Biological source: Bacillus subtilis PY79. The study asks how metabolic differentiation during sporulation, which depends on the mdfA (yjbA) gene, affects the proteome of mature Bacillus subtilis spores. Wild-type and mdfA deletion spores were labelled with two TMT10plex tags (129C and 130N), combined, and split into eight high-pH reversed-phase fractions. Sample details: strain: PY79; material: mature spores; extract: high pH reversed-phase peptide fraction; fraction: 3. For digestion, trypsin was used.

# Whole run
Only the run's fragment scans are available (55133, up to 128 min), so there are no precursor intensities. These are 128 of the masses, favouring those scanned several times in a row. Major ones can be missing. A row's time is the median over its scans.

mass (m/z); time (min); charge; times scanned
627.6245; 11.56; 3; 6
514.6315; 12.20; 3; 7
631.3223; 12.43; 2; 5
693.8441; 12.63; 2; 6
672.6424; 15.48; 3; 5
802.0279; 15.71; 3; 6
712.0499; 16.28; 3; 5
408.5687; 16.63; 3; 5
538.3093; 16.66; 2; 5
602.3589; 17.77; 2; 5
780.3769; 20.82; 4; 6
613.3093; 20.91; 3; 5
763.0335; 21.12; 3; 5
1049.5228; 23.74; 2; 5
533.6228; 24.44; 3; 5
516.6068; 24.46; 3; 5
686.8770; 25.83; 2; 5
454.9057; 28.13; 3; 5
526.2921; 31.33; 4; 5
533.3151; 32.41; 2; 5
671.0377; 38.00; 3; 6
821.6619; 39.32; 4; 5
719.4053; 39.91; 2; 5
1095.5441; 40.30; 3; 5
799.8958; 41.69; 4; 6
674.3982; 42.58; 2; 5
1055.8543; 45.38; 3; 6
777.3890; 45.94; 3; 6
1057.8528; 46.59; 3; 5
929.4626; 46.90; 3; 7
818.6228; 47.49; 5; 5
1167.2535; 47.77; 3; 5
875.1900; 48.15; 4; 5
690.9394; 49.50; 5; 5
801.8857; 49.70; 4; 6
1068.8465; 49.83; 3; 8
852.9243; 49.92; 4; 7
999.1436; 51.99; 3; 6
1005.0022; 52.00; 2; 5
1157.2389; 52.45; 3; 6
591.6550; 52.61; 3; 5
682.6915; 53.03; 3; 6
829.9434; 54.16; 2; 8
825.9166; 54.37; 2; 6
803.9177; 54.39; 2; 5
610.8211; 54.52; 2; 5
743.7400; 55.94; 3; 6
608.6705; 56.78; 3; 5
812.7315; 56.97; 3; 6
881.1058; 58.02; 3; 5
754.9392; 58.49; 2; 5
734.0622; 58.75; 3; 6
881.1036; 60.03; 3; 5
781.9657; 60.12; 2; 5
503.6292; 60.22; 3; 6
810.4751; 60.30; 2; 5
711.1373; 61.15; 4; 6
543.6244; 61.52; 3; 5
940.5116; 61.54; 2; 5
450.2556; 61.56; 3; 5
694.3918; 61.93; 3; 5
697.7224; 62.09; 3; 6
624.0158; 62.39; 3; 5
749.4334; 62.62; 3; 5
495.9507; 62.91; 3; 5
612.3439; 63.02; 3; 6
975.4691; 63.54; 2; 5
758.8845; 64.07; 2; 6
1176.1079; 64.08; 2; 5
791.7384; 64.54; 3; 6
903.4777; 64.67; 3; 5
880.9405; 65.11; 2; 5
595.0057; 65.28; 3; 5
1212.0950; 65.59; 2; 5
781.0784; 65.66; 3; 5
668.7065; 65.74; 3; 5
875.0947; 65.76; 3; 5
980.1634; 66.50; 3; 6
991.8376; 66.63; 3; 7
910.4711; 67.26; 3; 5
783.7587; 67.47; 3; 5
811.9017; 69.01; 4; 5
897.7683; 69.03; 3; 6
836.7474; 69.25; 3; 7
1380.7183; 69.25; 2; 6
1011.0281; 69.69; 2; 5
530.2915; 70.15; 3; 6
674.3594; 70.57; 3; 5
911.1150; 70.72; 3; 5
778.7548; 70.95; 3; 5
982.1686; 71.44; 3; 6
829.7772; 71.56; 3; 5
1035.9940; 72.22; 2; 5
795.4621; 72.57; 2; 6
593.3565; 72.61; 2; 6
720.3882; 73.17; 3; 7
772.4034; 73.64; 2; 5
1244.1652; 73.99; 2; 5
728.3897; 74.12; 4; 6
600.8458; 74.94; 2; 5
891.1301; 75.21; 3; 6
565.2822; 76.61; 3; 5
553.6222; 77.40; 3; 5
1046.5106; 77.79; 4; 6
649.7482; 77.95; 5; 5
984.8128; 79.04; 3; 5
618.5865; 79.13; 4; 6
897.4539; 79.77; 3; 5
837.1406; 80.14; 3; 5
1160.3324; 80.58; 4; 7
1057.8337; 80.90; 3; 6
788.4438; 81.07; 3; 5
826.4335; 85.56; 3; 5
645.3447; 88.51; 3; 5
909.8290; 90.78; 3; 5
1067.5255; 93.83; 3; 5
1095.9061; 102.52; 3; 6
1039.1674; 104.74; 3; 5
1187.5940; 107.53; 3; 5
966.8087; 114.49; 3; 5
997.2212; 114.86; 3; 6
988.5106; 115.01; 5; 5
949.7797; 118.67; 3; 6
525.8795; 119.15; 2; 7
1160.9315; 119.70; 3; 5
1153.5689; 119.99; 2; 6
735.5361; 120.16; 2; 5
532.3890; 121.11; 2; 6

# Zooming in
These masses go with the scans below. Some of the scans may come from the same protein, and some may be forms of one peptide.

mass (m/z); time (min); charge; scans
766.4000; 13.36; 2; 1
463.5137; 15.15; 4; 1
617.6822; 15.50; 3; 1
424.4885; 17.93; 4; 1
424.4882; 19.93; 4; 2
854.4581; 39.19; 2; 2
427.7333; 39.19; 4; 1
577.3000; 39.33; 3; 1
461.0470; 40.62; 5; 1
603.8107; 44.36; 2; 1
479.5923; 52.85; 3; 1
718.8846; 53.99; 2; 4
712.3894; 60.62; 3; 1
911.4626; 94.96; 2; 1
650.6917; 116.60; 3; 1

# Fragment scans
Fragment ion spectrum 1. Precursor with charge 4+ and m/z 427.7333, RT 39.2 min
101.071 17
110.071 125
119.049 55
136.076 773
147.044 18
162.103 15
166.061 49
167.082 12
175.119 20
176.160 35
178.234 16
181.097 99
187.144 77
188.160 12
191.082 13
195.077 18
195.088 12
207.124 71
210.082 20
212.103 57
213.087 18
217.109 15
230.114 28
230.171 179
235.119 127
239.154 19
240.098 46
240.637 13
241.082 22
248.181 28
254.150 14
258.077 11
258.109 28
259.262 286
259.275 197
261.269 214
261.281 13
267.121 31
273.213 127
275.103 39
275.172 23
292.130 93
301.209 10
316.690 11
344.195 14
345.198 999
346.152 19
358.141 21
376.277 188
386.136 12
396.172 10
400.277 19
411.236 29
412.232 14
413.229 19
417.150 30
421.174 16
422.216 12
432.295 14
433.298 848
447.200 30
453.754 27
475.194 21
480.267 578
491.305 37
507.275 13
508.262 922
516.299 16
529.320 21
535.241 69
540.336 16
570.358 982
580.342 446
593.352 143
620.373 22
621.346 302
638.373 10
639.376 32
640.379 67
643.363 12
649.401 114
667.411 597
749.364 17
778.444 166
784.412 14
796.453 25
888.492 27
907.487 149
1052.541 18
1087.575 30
Assignment: (tmt)-DYLYQEPHGK(tmt), firm, 99%
Peak labels: 376.277 y(1), 433.298 y(2), 570.358 y(3), 667.411 y(4), 796.453 y(5), 1087.575 y(7), 345.198 b(1), 508.262 b(2), 621.346 b(3), 784.412 b(4), 649.401 y(4)-18, 778.444 y(5)-18, 907.487 y(6)-17, 453.754 y(6)-18^2, 480.267 a(2), 593.352 a(3), 195.088 internal HG, 207.124 internal PH-28, 230.114 internal QE-28, 235.119 internal PH, 240.098 internal QE-18, 258.109 internal QE, 292.130 internal YQ, 421.174 internal YQE, 101.071 imm. Q, 110.071 imm. H, 136.076 imm. Y, 230.171 cleaved tag

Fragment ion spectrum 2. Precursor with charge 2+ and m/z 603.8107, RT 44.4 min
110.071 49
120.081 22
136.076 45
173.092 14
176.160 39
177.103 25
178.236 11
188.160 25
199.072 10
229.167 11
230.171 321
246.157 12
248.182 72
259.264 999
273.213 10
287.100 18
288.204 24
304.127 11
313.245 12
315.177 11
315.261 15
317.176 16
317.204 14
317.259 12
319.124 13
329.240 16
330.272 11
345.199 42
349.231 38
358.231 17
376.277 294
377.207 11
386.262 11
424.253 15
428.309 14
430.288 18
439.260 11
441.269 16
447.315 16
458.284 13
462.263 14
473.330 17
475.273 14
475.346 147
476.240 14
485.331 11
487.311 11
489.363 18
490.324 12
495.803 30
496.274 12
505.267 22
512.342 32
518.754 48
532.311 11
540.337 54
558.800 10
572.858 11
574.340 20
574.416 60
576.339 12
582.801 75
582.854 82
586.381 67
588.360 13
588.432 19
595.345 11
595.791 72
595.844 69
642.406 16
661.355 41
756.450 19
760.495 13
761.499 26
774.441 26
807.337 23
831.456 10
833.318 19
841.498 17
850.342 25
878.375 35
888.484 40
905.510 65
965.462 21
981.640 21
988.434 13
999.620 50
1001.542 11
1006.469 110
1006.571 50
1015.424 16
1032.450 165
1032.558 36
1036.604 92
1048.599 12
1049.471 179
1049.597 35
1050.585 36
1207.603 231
Assignment: DGNC(cam)WVVK(tmt), fair, 70%
Peak labels: 376.277 y(1), 475.346 y(2), 574.416 y(3), 760.495 y(4), 287.100 b(3), 230.171 cleaved tag

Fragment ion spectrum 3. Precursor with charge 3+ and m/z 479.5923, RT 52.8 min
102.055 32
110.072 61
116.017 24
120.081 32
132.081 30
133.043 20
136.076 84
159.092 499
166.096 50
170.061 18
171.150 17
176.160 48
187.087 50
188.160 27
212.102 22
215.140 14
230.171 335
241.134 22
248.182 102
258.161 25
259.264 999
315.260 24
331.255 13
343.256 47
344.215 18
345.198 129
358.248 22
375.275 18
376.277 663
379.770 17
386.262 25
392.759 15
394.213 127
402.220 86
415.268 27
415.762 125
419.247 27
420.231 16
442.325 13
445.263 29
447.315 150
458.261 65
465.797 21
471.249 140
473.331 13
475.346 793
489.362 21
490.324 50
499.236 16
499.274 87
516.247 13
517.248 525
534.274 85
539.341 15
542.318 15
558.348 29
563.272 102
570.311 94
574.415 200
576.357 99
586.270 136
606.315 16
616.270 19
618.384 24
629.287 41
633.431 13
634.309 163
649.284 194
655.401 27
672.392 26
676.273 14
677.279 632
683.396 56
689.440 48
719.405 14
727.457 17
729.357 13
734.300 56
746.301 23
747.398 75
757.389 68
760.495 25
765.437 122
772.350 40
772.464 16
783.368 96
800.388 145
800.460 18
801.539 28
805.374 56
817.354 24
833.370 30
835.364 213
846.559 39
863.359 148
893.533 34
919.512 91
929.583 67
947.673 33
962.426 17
Assignment: (tmt)-DGN(deam)C(cam)WVVK(tmt), firm, 99%
Peak labels: 376.277 y(1), 475.346 y(2), 574.415 y(3), 760.495 y(4), 345.198 b(1), 402.220 b(2), 517.248 b(3), 677.279 b(4), 863.359 b(5), 962.426 b(6), 499.236 b(3)-18, 649.284 a(4), 835.364 a(5), 133.043 imm. C(cam), 159.092 imm. W, 230.171 cleaved tag

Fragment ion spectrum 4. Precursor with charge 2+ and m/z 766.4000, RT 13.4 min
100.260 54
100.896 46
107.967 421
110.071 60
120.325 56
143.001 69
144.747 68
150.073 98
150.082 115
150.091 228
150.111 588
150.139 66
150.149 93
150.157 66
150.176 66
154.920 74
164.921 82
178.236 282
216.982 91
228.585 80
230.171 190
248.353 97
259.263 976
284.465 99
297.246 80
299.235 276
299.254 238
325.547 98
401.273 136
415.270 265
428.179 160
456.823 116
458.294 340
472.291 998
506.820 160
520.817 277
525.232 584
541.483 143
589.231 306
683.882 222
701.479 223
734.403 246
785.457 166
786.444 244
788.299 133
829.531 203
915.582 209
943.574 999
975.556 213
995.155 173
Assignment: (tmt)-K(tmt)NQNPPNDM(ox), firm, 99%
Peak labels: 589.231 y(5), 701.479 b(2), 829.531 b(3), 943.574 b(4), 472.291 b(4)^2, 520.817 b(5)^2, 683.882 b(8)^2, 428.179 y(4)-64, 525.232 y(5)-64, 915.582 a(4), 734.403 precursor-64^2, 230.171 cleaved tag

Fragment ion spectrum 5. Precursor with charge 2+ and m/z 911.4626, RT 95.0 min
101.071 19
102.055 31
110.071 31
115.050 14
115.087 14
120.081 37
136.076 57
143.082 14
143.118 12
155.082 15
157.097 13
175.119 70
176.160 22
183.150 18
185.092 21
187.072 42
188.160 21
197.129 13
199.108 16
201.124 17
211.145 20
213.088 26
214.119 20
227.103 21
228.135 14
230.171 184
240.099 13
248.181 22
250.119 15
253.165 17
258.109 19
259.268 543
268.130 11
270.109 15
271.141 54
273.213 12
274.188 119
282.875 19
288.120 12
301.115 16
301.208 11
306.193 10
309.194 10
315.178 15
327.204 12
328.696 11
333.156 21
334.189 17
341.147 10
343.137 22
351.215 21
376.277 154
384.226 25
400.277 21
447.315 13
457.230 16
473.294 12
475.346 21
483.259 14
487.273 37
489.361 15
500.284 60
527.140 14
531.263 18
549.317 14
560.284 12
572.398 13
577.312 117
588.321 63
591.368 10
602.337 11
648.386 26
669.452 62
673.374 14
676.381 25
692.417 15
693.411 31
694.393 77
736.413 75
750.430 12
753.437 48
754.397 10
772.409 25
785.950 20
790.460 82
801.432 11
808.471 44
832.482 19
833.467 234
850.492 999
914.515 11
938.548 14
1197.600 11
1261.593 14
Assignment: none found

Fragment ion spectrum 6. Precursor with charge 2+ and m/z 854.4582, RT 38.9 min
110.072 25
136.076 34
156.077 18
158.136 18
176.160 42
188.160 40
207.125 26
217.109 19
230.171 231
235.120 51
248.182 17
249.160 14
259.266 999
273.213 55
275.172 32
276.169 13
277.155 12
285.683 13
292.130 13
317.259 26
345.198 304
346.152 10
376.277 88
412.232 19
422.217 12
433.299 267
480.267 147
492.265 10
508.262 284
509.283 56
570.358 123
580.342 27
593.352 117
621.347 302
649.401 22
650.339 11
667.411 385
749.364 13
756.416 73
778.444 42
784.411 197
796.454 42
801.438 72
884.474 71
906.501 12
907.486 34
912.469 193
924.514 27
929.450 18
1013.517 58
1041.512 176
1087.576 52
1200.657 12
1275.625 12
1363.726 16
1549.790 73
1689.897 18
Same neutral mass as scan 1, at another charge and at about the same time. Recurring here: that scan's b(3), b(4), y(1), y(2), y(3), y(4), y(5) and y(7).
Assignment: (tmt)-DYLYQEPHGK(tmt), firm, 99%
Peak labels: 376.277 y(1), 433.299 y(2), 570.358 y(3), 667.411 y(4), 796.454 y(5), 924.514 y(6), 1087.576 y(7), 1200.657 y(8), 1363.726 y(9), 345.198 b(1), 508.262 b(2), 621.347 b(3), 784.411 b(4), 912.469 b(5), 1041.512 b(6), 1275.625 b(8), 649.401 y(4)-18, 778.444 y(5)-18, 906.501 y(6)-18, 907.486 y(6)-17, 480.267 a(2), 593.352 a(3), 756.416 a(4), 884.474 a(5), 1013.517 a(6), 207.125 internal PH-28, 235.120 internal PH, 249.160 internal YL-28, 277.155 internal YL, 292.130 internal YQ, 110.072 imm. H, 136.076 imm. Y, 230.171 cleaved tag

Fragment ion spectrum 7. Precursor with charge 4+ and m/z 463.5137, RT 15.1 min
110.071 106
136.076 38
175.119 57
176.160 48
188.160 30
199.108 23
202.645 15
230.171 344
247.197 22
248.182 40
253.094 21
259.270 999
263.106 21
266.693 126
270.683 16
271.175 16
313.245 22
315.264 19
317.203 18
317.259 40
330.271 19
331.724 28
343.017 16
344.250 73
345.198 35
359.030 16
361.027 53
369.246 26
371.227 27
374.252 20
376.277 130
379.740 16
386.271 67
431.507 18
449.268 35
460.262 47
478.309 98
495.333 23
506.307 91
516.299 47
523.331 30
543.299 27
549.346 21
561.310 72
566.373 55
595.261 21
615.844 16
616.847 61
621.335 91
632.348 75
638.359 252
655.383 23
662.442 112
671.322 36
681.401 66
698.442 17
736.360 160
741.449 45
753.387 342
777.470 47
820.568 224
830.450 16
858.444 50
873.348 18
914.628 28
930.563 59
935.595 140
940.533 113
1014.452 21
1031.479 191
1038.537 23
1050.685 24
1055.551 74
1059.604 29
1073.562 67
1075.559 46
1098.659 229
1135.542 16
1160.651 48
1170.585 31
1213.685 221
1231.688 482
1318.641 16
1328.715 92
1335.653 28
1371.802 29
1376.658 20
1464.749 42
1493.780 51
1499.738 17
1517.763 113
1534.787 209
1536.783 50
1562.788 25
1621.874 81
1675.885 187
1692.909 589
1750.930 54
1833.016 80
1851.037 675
Assignment: (tmt)-RHDDYDSK(tmt)K(tmt), firm, 99%
Peak labels: 376.277 y(1), 820.568 y(3), 935.595 y(4), 1098.659 y(5), 1213.685 y(6), 1328.715 y(7), 386.271 b(1), 523.331 b(2), 638.359 b(3), 753.387 b(4), 1031.479 b(6), 506.307 b(2)-17, 621.335 b(3)-17, 736.360 b(4)-17, 1014.452 b(6)-17, 495.333 a(2), 1851.037 precursor, 110.071 imm. H, 136.076 imm. Y, 230.171 cleaved tag

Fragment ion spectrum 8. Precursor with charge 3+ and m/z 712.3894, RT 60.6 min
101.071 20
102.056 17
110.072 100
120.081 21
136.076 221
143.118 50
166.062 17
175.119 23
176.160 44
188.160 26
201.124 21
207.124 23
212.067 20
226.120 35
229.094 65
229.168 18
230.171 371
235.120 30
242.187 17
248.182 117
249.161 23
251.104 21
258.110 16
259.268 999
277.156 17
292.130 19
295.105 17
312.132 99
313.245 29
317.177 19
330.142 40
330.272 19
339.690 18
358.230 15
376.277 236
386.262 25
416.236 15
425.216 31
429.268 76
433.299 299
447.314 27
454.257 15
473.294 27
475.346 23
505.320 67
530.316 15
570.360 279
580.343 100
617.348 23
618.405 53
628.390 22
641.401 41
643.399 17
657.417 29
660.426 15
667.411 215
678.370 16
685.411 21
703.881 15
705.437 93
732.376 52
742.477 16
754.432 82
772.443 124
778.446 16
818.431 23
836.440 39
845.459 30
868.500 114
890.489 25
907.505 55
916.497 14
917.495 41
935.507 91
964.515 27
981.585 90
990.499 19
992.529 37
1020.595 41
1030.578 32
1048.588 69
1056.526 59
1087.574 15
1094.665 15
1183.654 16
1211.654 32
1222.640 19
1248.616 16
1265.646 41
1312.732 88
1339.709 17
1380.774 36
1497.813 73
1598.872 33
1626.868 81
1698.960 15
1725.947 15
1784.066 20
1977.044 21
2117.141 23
Against scan 1, the neutral mass is about 427.24 Da heavier. The peaks in common include that scan's y(1), y(2), y(3), y(4) and y(7). Shifted by that mass: scan 1's b(1) to 772.443 (b(5) here), b(2) to 935.507 (b(6) here), b(3) to 1048.588 (b(7) here), b(4) to 1211.654 (b(8) here).
Assignment: EGLK(tmt)DYLYQEPHGK(tmt), firm, 99%
Peak labels: 376.277 y(1), 433.299 y(2), 570.360 y(3), 667.411 y(4), 1087.574 y(7), 657.417 b(4), 772.443 b(5), 935.507 b(6), 1048.588 b(7), 1211.654 b(8), 1339.709 b(9), 778.446 y(5)-18, 754.432 b(5)-18, 917.495 b(6)-18, 1030.578 b(7)-18, 102.056 a(1), 907.505 a(6), 1020.595 a(7), 1183.654 a(8), 643.399 internal GLK(tmt)D, 101.071 imm. Q, 110.072 imm. H, 136.076 imm. Y, 230.171 cleaved tag

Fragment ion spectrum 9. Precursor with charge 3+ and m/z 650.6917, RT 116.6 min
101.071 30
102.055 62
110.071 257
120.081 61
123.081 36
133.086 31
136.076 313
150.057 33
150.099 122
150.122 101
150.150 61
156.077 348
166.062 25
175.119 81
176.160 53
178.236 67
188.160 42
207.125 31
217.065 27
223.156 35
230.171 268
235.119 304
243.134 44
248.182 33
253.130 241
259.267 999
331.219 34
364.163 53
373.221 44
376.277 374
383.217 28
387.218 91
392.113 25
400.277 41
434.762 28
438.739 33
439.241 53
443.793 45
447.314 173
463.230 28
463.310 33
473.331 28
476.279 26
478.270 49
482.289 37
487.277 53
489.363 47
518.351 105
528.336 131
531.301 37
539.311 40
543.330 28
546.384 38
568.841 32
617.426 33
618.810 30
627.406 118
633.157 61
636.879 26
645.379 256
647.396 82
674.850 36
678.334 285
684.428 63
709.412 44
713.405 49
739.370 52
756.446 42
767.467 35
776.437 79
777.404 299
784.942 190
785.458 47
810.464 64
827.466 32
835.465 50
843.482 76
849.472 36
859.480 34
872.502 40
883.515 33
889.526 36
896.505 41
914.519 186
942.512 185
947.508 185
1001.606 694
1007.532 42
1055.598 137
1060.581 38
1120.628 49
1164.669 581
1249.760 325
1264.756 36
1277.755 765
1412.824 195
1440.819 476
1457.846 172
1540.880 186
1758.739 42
Assignment: (tmt)-EGLK(tmt)DYLYQEPH, good, 90%
Peak labels: 156.077 y(1), 253.130 y(2), 443.793 b(4)^2, 1001.606 b(5), 1164.669 b(6), 1277.755 b(7), 1440.819 b(8), 784.942 b(9)^2, 235.119 y(2)-18, 364.163 y(3)-18, 331.219 a(1), 1249.760 a(7), 1412.824 a(8), 101.071 imm. Q, 102.055 imm. E, 110.071 imm. H, 136.076 imm. Y, 230.171 cleaved tag

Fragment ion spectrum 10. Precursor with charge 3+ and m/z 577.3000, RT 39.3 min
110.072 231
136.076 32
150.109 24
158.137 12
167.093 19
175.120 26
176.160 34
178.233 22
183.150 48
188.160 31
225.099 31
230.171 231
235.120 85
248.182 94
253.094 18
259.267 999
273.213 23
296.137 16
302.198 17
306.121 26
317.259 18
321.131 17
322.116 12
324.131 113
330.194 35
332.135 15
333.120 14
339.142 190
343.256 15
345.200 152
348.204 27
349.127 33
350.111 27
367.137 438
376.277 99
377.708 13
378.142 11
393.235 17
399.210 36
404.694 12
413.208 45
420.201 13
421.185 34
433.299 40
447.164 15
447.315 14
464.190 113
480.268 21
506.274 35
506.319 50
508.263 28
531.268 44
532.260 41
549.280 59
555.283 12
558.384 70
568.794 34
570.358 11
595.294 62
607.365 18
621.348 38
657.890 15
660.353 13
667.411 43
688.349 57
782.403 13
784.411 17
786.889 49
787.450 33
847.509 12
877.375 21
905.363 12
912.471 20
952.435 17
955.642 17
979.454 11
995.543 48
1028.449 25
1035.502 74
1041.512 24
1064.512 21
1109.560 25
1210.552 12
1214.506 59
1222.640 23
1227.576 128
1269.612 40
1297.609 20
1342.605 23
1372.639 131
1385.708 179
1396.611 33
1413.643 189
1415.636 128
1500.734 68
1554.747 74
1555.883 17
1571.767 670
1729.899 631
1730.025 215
Assignment: (tmt)-DYLYQEPHGK(tmt) + a sodium ion in place of a proton (+21.982 Da) (site open), tentative, 40%
Peak labels: 376.277 y(1), 433.299 y(2), 570.358 y(3), 667.411 y(4), 1109.560 y(7), 555.283 y(7)^2, 1222.640 y(8), 1385.708 y(9), 345.200 b(1), 508.263 b(2), 621.348 b(3), 784.411 b(4), 912.471 b(5), 1297.609 b(8), 480.268 a(2), 1269.612 a(8), 1729.899 precursor, 110.072 imm. H, 136.076 imm. Y, 230.171 cleaved tag

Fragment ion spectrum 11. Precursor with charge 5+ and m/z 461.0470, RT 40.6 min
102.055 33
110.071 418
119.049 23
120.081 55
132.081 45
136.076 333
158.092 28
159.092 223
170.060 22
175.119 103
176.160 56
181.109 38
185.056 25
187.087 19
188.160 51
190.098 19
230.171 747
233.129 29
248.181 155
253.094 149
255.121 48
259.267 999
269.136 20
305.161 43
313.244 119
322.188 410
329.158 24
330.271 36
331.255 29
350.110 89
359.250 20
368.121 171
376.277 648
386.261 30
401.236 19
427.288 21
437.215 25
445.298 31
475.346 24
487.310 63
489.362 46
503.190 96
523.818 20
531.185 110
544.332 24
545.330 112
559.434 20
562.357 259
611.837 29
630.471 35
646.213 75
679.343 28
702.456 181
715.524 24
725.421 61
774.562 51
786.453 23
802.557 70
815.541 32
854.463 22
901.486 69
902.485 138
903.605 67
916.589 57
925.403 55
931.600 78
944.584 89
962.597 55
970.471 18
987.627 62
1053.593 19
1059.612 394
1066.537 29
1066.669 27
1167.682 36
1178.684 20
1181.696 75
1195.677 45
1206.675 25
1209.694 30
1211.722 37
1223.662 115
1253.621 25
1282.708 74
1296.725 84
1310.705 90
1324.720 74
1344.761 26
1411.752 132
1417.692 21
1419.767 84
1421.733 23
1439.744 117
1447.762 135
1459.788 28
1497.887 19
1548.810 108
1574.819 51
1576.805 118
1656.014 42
Assignment: HDDYDSK(tmt)K(tmt)EYWK(tmt), firm, 99%
Peak labels: 376.277 y(1), 562.357 y(2), 725.421 y(3), 854.463 y(4), 1211.722 y(5), 1656.014 y(7), 253.094 b(2), 368.121 b(3), 531.185 b(4), 646.213 b(5), 1447.762 b(8), 1576.805 b(9), 359.250 y(1)-17, 545.330 y(2)-17, 350.110 b(3)-18, 503.190 a(4), 1419.767 a(8), 1548.810 a(9), 802.557 internal SK(tmt)K(tmt), 931.600 internal SK(tmt)K(tmt)E, 102.055 imm. E, 110.071 imm. H, 136.076 imm. Y, 159.092 imm. W, 230.171 cleaved tag

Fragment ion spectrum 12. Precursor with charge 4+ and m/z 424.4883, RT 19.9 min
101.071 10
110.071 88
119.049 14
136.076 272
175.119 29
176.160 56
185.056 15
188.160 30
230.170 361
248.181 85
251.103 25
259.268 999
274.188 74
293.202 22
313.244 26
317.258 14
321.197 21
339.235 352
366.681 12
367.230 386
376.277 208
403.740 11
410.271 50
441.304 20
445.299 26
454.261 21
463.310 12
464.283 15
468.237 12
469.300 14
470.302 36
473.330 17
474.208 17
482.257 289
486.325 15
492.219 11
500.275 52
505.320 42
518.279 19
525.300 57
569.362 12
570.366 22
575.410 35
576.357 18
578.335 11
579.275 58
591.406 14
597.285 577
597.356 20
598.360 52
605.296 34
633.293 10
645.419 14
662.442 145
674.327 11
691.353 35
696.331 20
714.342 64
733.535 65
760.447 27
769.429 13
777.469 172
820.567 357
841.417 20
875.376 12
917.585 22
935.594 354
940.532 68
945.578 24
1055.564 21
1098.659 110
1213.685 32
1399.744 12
Compared with scan 7, the neutral mass is about 156.10 Da lighter. Shared peaks include scan 7's y(1), y(3), y(4), y(5) and y(6). Moved by the same mass: that scan's b(2) to 367.230 (b(1) here), b(3) to 482.257 (b(2) here), b(4) to 597.285 (b(3) here), b(6) to 875.376 (b(5) here).
Assignment: (tmt)-HDDYDSK(tmt)K(tmt), firm, 99%
Peak labels: 376.277 y(1), 733.535 y(2), 820.567 y(3), 935.594 y(4), 1098.659 y(5), 1213.685 y(6), 367.230 b(1), 482.257 b(2), 597.285 b(3), 875.376 b(5), 917.585 y(4)-18, 579.275 b(3)-18, 339.235 a(1), 454.261 a(2), 445.299 internal SK(tmt), 110.071 imm. H, 136.076 imm. Y, 230.170 cleaved tag

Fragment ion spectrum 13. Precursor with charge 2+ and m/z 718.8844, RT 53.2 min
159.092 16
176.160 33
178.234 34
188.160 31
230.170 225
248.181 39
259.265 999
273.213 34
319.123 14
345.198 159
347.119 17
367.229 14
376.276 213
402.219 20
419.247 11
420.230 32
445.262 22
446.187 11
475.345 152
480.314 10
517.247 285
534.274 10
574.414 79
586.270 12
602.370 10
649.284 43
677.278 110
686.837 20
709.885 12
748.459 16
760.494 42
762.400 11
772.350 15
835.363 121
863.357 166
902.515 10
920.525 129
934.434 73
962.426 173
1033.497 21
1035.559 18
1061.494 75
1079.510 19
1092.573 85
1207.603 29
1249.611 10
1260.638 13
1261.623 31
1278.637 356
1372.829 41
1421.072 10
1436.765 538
Same neutral mass as scan 3, at another charge and at about the same time. Shared peaks include that scan's b(3), b(4), b(5), b(6), y(1), y(2), y(3) and y(4).
Assignment: (tmt)-DGN(deam)C(cam)WVVK(tmt), firm, 99%
Peak labels: 376.276 y(1), 475.345 y(2), 574.414 y(3), 760.494 y(4), 920.525 y(5), 1035.559 y(6), 1092.573 y(7), 345.198 b(1), 402.219 b(2), 517.247 b(3), 677.278 b(4), 863.357 b(5), 962.426 b(6), 1061.494 b(7), 649.284 a(4), 835.363 a(5), 934.434 a(6), 1033.497 a(7), 709.885 precursor-18^2, 1436.765 precursor, 446.187 internal C(cam)WV, 159.092 imm. W, 230.170 cleaved tag

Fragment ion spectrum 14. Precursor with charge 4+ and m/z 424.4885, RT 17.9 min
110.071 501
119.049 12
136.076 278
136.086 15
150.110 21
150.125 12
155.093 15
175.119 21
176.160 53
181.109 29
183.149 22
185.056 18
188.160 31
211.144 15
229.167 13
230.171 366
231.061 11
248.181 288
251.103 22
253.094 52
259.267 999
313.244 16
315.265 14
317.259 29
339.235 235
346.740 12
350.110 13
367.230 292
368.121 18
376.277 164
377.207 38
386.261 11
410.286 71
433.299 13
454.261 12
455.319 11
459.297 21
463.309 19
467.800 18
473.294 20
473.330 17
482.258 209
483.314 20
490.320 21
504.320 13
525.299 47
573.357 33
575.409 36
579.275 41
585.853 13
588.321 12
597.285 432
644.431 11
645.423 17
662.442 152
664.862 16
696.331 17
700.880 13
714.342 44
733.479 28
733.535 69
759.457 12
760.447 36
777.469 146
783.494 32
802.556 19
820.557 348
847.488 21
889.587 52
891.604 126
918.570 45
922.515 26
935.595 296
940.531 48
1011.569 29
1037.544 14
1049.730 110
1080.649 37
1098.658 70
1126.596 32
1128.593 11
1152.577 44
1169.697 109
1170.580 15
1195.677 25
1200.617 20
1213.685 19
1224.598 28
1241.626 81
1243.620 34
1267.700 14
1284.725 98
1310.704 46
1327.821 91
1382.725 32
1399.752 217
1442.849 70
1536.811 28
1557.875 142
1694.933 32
The same precursor as scan 12, but 2 min earlier. Shared peaks include that scan's b(1), b(2), b(3), y(1), y(2), y(4), y(5) and y(6).
Assignment: (tmt)-HDDYDSK(tmt)K(tmt), firm, 99%
Peak labels: 376.277 y(1), 733.535 y(2), 935.595 y(4), 1098.658 y(5), 1213.685 y(6), 664.862 y(7)^2, 367.230 b(1), 482.258 b(2), 597.285 b(3), 802.556 y(3)-18, 918.570 y(4)-17, 459.297 y(4)-18^2, 1080.649 y(5)-18, 1195.677 y(6)-18, 1310.704 y(7)-18, 579.275 b(3)-18, 339.235 a(1), 454.261 a(2), 1694.933 precursor, 231.061 internal DD, 110.071 imm. H, 136.076 imm. Y, 230.171 cleaved tag

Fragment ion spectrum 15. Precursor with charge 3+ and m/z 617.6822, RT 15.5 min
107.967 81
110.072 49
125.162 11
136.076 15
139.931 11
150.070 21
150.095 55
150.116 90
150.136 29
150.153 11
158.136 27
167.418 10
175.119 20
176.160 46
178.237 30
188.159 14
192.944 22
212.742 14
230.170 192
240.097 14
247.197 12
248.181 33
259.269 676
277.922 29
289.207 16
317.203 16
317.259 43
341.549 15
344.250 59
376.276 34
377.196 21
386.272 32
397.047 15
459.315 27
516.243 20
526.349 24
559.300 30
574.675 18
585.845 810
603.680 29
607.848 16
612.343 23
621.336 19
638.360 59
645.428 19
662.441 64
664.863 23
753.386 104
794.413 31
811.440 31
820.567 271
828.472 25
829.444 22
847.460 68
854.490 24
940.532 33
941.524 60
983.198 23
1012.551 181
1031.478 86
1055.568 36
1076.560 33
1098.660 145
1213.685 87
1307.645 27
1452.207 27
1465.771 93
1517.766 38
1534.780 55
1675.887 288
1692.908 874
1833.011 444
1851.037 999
Same neutral mass as scan 7, in a different charge state and at about the same time. Shared peaks include scan 7's b(1), b(3), b(4), b(6), y(1), y(3), y(5) and y(6).
Assignment: (tmt)-RHDDYDSK(tmt)K(tmt), firm, 99%
Peak labels: 376.276 y(1), 820.567 y(3), 1098.660 y(5), 1213.685 y(6), 664.863 y(7)^2, 1465.771 y(8), 386.272 b(1), 638.360 b(3), 753.386 b(4), 377.196 b(4)^2, 1031.478 b(6), 516.243 b(6)^2, 621.336 b(3)-17, 1851.037 precursor, 110.072 imm. H, 136.076 imm. Y, 230.170 cleaved tag

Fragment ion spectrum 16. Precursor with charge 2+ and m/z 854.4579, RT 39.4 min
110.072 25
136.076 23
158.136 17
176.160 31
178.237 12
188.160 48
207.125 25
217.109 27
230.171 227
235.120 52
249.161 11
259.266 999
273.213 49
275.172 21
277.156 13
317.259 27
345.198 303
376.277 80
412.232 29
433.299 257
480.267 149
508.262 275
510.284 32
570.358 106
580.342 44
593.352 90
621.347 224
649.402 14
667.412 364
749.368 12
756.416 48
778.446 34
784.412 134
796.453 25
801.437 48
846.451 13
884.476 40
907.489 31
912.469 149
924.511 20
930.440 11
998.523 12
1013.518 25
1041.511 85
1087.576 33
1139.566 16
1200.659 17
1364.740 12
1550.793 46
Same precursor as scan 6. Recurring here: scan 6's y(1), y(2), y(3), y(4), y(5), y(6), y(7) and y(8).
Assignment: (tmt)-DYLYQEPHGK(tmt), firm, 99%
Peak labels: 376.277 y(1), 433.299 y(2), 570.358 y(3), 667.412 y(4), 796.453 y(5), 924.511 y(6), 1087.576 y(7), 1200.659 y(8), 345.198 b(1), 508.262 b(2), 621.347 b(3), 784.412 b(4), 912.469 b(5), 1041.511 b(6), 649.402 y(4)-18, 778.446 y(5)-18, 907.489 y(6)-17, 480.267 a(2), 593.352 a(3), 756.416 a(4), 884.476 a(5), 1013.518 a(6), 207.125 internal PH-28, 235.120 internal PH, 249.161 internal YL-28, 277.156 internal YL, 110.072 imm. H, 136.076 imm. Y, 230.171 cleaved tag

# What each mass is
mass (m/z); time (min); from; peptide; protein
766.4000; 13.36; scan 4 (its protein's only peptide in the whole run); (tmt)-K(tmt)NQNPPNDM(ox); ygxB (rests on one peptide)
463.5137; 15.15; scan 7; (tmt)-RHDDYDSK(tmt)K(tmt); cotG
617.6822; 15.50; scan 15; (tmt)-RHDDYDSK(tmt)K(tmt); cotG
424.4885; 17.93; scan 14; (tmt)-HDDYDSK(tmt)K(tmt); cotG
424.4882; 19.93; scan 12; (tmt)-HDDYDSK(tmt)K(tmt); cotG
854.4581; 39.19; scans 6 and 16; (tmt)-DYLYQEPHGK(tmt); cotG
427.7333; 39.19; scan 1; (tmt)-DYLYQEPHGK(tmt); cotG
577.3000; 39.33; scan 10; (tmt)-DYLYQEPHGK(tmt), carrying a sodium ion in place of a proton (+21.982 Da) at an undetermined site (only a guess); cotG, if the peptide is right
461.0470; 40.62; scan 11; HDDYDSK(tmt)K(tmt)EYWK(tmt); cotG
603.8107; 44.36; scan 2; DGNC(cam)WVVK(tmt) (uncertain); cotG, if the peptide is right
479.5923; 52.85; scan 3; (tmt)-DGN(deam)C(cam)WVVK(tmt); cotG
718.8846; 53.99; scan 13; (tmt)-DGN(deam)C(cam)WVVK(tmt); cotG
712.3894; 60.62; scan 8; EGLK(tmt)DYLYQEPHGK(tmt); cotG
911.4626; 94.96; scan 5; unknown; -
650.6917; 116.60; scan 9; (tmt)-EGLK(tmt)DYLYQEPH; cotG

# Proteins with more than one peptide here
- Scans 1, 3, 6, 7, 8, 9, 11, 12, 13, 14, 15 and 16: 7 peptides of Spore coat protein G (cotG, P39801). These scans cover residues 19-32 and 171-191 of its 195 residues. Scans 2 and 10 may belong here too.